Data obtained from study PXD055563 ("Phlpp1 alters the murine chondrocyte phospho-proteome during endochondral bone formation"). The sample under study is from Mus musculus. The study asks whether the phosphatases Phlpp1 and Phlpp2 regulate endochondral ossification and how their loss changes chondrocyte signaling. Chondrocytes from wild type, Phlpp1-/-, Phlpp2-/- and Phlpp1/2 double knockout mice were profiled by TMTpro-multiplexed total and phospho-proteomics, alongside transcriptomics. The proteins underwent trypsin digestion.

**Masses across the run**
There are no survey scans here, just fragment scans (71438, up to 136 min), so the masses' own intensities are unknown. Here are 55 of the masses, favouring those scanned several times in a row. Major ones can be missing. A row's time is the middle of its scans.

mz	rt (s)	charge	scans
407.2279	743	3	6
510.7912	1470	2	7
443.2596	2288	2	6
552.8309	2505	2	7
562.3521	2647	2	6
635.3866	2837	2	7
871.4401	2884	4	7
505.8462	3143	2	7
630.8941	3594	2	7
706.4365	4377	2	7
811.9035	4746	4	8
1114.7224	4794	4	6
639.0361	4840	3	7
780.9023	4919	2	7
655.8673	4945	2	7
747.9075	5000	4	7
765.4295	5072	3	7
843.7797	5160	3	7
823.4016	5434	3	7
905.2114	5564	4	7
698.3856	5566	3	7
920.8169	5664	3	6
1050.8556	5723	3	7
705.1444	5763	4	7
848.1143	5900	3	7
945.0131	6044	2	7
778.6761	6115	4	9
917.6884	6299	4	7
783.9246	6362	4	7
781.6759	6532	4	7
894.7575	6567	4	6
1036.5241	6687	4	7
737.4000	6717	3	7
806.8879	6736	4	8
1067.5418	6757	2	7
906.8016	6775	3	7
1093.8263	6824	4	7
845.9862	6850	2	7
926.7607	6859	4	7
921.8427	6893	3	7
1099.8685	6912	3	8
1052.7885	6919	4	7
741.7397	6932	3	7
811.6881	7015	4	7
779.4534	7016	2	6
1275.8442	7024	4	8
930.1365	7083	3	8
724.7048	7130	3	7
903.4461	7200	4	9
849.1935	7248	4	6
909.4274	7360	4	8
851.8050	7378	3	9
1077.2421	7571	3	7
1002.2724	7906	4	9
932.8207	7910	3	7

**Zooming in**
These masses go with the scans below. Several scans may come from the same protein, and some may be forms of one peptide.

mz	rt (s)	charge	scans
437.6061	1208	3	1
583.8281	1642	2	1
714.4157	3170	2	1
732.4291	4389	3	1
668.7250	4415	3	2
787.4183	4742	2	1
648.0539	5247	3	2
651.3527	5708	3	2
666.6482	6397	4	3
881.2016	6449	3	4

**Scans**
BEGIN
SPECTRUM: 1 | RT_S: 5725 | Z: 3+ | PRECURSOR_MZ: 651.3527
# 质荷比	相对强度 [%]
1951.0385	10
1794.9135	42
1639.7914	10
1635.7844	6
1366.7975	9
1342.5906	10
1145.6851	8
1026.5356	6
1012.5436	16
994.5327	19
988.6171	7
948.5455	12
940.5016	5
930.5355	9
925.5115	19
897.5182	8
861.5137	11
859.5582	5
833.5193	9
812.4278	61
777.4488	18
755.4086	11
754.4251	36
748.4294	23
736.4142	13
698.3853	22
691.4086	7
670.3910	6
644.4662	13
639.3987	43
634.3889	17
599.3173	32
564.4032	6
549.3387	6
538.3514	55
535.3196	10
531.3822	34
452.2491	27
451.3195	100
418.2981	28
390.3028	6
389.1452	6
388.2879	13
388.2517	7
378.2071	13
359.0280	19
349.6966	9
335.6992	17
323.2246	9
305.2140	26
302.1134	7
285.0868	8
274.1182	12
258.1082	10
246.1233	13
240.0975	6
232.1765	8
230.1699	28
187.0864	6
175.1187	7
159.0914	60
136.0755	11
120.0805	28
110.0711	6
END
Marked peaks: y1 = 451.32, y2 = 538.35, y3 = 639.40, y4 = 754.43, y5 = 940.50, b1 = 452.25, b2 = 599.32, b3 = 698.39, b4 = 755.41, b5 = 812.43, b6 = 925.51, b7 = 1012.54, y4-H2O = 736.41, b2-CH4SO = 535.32, b3-CH4SO = 634.39, b4-CH4SO = 691.41, b5-CH4SO = 748.43, b6-CH4SO = 861.51, b7-CH4SO = 948.55, b7-H2O = 994.53, a3 = 670.39, a6 = 897.52, internal SW-CO = 246.12, internal SW = 274.12, internal WD = 302.11, internal SWD = 389.15, imm. F = 120.08, imm. W = 159.09, cleaved tag = 305.21
Possible sequences:
1. (+304.21)-M(+15.99)FVGGLSWDTSK(+304.21) 0.99

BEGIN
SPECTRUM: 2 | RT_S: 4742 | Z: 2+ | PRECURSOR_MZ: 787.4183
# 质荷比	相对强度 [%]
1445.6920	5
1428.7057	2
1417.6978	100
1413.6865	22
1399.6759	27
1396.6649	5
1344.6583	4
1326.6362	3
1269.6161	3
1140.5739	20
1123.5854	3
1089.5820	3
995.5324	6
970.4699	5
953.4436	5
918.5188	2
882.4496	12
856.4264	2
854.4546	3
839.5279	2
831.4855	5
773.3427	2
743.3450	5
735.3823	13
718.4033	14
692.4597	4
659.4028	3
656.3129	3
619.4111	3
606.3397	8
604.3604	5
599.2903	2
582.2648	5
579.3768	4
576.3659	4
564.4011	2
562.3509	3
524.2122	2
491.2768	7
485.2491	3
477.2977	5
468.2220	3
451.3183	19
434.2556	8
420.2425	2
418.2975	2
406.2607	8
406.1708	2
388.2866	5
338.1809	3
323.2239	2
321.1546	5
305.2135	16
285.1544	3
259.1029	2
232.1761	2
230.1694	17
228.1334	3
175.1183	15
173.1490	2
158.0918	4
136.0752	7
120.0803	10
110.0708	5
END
Marked peaks: y1 = 175.12, y2 = 338.18, y3 = 485.25, y4 = 599.29, y5 = 656.31, y6 = 743.35, y7 = 856.43, y8 = 970.47, y10 = 1140.57, b1 = 434.26, b2 = 491.28, b3 = 604.36, b4 = 718.40, b5 = 831.49, b6 = 918.52, b8 = 1089.58, y1-NH3 = 158.09, y2-NH3 = 321.15, y3-NH3 = 468.22, y4-NH3 = 582.26, y8-NH3 = 953.44, a1 = 406.26, a3 = 576.37, internal SGN = 259.10, internal GIN = 285.15, internal SGNF = 406.17, imm. F = 120.08, imm. Y = 136.08, cleaved tag = 305.21
Possible sequences:
1. (+304.21)-EGINISGNFYR 0.99

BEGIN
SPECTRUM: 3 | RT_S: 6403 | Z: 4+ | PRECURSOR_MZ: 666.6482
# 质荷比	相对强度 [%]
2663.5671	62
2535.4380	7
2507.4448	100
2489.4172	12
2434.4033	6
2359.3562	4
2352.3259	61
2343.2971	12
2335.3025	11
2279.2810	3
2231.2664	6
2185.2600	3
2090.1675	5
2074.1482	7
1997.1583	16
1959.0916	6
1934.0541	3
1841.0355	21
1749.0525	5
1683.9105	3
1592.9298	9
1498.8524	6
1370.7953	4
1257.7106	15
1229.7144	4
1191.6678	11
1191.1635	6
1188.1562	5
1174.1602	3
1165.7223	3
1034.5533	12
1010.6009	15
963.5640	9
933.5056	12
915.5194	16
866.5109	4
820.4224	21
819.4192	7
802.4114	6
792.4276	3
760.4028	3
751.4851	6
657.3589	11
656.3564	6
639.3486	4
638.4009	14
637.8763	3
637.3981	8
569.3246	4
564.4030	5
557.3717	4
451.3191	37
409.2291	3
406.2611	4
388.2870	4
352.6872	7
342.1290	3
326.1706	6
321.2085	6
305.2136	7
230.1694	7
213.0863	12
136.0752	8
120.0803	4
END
Marked peaks: none
Possible sequences: unknown

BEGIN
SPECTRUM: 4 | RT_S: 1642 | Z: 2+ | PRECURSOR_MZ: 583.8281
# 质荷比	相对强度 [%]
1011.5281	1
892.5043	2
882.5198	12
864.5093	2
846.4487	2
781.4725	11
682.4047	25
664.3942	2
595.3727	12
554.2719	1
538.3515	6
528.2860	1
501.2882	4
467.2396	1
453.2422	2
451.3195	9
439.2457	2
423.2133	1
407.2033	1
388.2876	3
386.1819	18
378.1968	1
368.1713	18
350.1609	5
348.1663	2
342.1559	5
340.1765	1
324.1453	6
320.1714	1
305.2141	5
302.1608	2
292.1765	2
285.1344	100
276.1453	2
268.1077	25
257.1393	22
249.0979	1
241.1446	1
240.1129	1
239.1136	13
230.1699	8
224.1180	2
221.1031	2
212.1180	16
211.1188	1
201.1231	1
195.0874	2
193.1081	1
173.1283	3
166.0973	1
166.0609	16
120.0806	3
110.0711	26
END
Marked peaks: y1 = 451.32, y2 = 538.35, y3 = 595.37, y4 = 682.40, y5 = 781.47, y6 = 882.52, b2 = 285.13, b3 = 386.18, y4-H2O = 664.39, y6-H2O = 864.51, y7-H2O++ = 501.29, b3-H2O = 368.17, b4-H2O = 467.24, b5-H2O = 554.27, a2 = 257.14, internal TV-CO = 173.13, internal TV = 201.12, internal HT-CO = 211.12, internal HT-H2O = 221.10, internal HT = 239.11, imm. H = 110.07, imm. F = 120.08, cleaved tag = 305.21
Possible sequences:
1. FHTVSGSK(+304.21) 0.99

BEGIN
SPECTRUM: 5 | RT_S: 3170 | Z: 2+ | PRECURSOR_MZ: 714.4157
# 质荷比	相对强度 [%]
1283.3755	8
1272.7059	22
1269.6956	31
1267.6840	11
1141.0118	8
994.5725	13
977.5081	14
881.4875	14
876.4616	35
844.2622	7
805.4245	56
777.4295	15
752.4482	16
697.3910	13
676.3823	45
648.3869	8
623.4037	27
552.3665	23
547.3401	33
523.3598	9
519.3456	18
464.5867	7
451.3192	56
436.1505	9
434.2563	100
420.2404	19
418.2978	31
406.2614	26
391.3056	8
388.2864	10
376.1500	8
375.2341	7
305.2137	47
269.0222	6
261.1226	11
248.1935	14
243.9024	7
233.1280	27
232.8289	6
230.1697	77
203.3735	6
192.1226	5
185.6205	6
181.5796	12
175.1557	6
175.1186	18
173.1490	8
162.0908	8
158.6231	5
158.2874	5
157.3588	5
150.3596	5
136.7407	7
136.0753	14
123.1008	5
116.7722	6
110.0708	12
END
Marked peaks: y1 = 451.32, y2 = 552.37, y3 = 623.40, y4 = 752.45, y5 = 881.49, y6 = 994.57, b1 = 434.26, b2 = 547.34, b3 = 676.38, b4 = 805.42, b5 = 876.46, b6 = 977.51, a1 = 406.26, a2 = 519.35, a3 = 648.39, a4 = 777.43, cleaved tag = 305.21
Possible sequences:
1. (+304.21)-ELEEATK(+304.21) 0.60
2. (+304.21)-EIEEATK(+304.21) 0.40

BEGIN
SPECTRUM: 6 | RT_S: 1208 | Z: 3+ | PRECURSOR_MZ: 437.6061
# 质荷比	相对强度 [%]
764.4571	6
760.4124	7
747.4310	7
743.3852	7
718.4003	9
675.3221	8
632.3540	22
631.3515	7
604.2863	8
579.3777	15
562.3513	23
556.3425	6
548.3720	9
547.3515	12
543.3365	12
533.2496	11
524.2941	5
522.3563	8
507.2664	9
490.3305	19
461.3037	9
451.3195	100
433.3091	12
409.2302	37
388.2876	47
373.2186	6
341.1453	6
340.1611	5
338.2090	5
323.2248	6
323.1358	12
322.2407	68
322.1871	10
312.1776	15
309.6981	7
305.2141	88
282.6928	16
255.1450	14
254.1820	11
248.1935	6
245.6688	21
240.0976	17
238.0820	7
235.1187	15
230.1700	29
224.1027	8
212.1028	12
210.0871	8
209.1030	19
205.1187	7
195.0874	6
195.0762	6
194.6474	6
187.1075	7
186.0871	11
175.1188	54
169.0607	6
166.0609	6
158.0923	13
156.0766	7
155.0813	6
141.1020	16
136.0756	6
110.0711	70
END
Marked peaks: y1 = 451.32, y2 = 579.38, y4 = 764.46, b2 = 490.33, b2++ = 245.67, b3 = 547.35, y1-H2O = 433.31, y2-NH3 = 562.35, y4-NH3 = 747.43, cleaved tag = 305.21
Possible sequences:
1. GK(+304.21)GGQQK(+304.21) 0.85

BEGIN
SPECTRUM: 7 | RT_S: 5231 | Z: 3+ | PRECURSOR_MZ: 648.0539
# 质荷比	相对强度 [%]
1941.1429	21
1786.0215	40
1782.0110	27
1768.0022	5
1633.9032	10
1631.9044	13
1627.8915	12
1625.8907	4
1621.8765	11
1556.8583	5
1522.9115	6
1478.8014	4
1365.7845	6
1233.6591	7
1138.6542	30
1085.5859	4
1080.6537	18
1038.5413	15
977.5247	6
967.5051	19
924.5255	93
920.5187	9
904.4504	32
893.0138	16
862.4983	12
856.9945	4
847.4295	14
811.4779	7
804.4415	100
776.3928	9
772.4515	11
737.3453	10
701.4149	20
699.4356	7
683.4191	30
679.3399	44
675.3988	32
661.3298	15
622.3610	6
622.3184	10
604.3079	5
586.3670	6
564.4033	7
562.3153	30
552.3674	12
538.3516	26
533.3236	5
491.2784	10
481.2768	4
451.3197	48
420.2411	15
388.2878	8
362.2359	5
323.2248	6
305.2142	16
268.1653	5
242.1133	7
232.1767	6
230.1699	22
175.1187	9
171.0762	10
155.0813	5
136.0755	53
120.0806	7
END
Marked peaks: y1 = 451.32, y2 = 552.37, y3 = 699.44, y4 = 862.50, y5 = 977.52, y7 = 1522.91, b1 = 420.24, b2 = 533.32, b4 = 1080.65, b5++ = 622.36, imm. F = 120.08, imm. Y = 136.08, cleaved tag = 305.21
Possible sequences:
1. (+304.21)-DLK(+304.21)DYFTK(+304.21) 0.99

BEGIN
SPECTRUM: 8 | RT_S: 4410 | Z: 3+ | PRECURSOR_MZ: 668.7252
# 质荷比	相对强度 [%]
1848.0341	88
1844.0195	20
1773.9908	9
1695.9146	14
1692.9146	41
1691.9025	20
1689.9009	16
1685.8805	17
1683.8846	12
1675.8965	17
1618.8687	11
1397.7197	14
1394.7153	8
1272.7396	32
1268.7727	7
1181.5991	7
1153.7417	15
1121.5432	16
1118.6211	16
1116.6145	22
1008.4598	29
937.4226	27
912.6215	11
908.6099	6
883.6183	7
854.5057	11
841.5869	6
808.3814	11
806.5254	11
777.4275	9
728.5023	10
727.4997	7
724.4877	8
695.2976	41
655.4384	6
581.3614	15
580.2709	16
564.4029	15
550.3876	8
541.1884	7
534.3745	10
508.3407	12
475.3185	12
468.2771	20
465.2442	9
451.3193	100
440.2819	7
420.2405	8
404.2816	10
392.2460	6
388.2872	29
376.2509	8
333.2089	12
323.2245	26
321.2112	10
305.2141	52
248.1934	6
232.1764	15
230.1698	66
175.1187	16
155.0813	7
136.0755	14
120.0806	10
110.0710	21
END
Marked peaks: y1 = 451.32, y2 = 883.62, y4++ = 534.37, y6++ = 655.44, b1 = 465.24, b2 = 580.27, b3 = 695.30, b4 = 808.38, b5 = 937.42, b6 = 1008.46, b7 = 1121.54, b8++ = 777.43, cleaved tag = 305.21
Possible sequences:
1. (+304.21)-C(+57.02)DDLEALK(+304.21)K(+304.21) 0.99

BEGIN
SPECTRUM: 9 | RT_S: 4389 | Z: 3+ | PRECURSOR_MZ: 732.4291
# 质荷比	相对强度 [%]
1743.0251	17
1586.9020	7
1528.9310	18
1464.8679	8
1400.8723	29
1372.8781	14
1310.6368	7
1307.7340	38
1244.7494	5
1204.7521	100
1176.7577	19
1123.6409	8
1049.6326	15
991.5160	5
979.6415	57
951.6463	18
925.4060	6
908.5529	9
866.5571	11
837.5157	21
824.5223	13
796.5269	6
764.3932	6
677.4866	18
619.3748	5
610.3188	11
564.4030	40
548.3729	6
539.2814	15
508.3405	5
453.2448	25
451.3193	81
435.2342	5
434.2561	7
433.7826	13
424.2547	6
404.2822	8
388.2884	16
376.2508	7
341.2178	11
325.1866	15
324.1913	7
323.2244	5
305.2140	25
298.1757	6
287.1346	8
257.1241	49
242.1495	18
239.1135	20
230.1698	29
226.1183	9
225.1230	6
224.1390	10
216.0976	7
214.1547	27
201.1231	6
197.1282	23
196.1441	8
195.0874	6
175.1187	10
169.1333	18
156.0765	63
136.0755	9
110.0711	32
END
Marked peaks: y1 = 156.08, y2 = 257.12, y4 = 453.24, y9 = 991.52, b1 = 434.26, b2 = 866.56, b2++ = 433.78, b3 = 979.64, b5 = 1204.75, b7 = 1400.87, b8 = 1528.93, b10 = 1743.03, y2-H2O = 239.11, y4-H2O = 435.23, a3 = 951.65, a5 = 1176.76, a7 = 1372.88, internal PV-CO = 169.13, internal PV = 197.13, internal VT = 201.12, internal PQ = 226.12, internal PVT = 298.18, internal QPV = 325.19, internal PVQV = 424.25, internal PVQVD = 539.28, imm. H = 110.07, cleaved tag = 305.21
Possible sequences:
1. (+304.21)-EK(+304.21)LPQPVQVDPVTH 0.99

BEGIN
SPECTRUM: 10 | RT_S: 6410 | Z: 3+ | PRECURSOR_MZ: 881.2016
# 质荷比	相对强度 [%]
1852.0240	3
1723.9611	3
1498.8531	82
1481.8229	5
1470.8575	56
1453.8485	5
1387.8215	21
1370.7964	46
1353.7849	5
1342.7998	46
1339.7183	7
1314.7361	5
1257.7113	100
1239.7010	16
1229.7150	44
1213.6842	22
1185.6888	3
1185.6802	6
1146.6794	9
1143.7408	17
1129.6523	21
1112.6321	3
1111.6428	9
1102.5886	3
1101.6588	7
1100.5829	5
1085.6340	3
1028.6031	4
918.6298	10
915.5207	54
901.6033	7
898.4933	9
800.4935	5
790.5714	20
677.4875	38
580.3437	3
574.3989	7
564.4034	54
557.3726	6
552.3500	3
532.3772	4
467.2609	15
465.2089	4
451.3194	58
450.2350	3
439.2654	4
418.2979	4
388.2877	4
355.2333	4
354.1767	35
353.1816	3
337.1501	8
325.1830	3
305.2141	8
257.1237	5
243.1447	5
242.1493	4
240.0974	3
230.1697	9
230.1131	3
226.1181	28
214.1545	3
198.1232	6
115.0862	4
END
Marked peaks: y1 = 451.32, y2 = 564.40, y3 = 677.49, y4 = 790.57, y5 = 918.63, y7 = 1143.74, b1 = 418.30, b2 = 574.40, b4 = 800.49, b5 = 915.52, b6 = 1028.60, b7 = 1129.65, b8 = 1257.71, b9 = 1370.80, b10 = 1498.85, b12 = 1723.96, b13 = 1852.02, y5-NH3 = 901.60, b2-NH3 = 557.37, b5-NH3 = 898.49, b7-H2O = 1111.64, b8-H2O = 1239.70, b10-NH3 = 1481.82, a7 = 1101.66, a8 = 1229.72, a9 = 1342.80, a10 = 1470.86, internal QP-CO = 198.12, internal QI-CO = 214.15, internal QP = 226.12, internal TQ = 230.11, internal QI = 242.15, internal QQ = 257.12, internal QPQ = 354.18, internal QLL = 355.23, internal QIQP = 467.26, internal PQQLL = 580.34, cleaved tag = 305.21
Possible sequences:
1. (+304.21)-LRPEDITQIQPQQLLLK(+304.21) 0.99

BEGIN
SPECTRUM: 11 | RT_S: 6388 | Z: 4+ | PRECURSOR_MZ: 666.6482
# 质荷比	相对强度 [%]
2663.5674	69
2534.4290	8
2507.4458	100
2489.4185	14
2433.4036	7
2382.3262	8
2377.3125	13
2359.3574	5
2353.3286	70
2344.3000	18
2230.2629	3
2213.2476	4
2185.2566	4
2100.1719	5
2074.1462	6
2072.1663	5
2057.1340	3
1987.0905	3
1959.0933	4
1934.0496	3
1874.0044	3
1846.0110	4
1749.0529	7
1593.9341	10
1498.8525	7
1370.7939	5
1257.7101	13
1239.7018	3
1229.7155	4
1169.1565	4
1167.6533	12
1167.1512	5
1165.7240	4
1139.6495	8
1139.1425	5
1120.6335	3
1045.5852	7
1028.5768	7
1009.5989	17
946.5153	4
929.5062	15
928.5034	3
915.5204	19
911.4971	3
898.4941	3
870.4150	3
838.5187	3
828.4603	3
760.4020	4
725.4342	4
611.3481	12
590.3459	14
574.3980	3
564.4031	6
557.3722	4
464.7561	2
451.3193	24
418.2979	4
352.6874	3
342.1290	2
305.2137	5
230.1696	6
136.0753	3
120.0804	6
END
Marked peaks: none
Possible sequences: unknown

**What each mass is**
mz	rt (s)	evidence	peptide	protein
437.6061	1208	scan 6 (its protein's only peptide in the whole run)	GK(+304.21)GGQQK(+304.21)	RIKEN cDNA 5430401F13 gene (E9Q328) (rests on one peptide)
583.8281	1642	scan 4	FHTVSGSK(+304.21)	Hnrnpab
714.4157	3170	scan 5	(+304.21)-ELEEATK(+304.21) (I or L uncertain)	Luzp1 (or a close relative)
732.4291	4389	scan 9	(+304.21)-EK(+304.21)LPQPVQVDPVTH	Itgb1
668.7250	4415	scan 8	(+304.21)-C(+57.02)DDLEALK(+304.21)K(+304.21)	Itgb1
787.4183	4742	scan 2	(+304.21)-EGINISGNFYR	Rpl13a
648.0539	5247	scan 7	(+304.21)-DLK(+304.21)DYFTK(+304.21)	Hnrnpab
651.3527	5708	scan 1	(+304.21)-M(+15.99)FVGGLSWDTSK(+304.21)	Hnrnpab
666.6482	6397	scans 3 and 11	not assigned	-
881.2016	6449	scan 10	(+304.21)-LRPEDITQIQPQQLLLK(+304.21)	Itgb1

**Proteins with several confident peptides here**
- Scans 1, 4 and 7: 3 peptides of Heterogeneous nuclear ribonucleoprotein A/B (Hnrnpab, Q99020). These scans cover residues 77-88, 90-97 and 221-228 of its 285 residues.
- Scans 8, 9 and 10: 3 peptides of Integrin beta-1 (Itgb1, P09055). These scans cover residues 64-72, 106-122 and 677-690 of its 798 residues.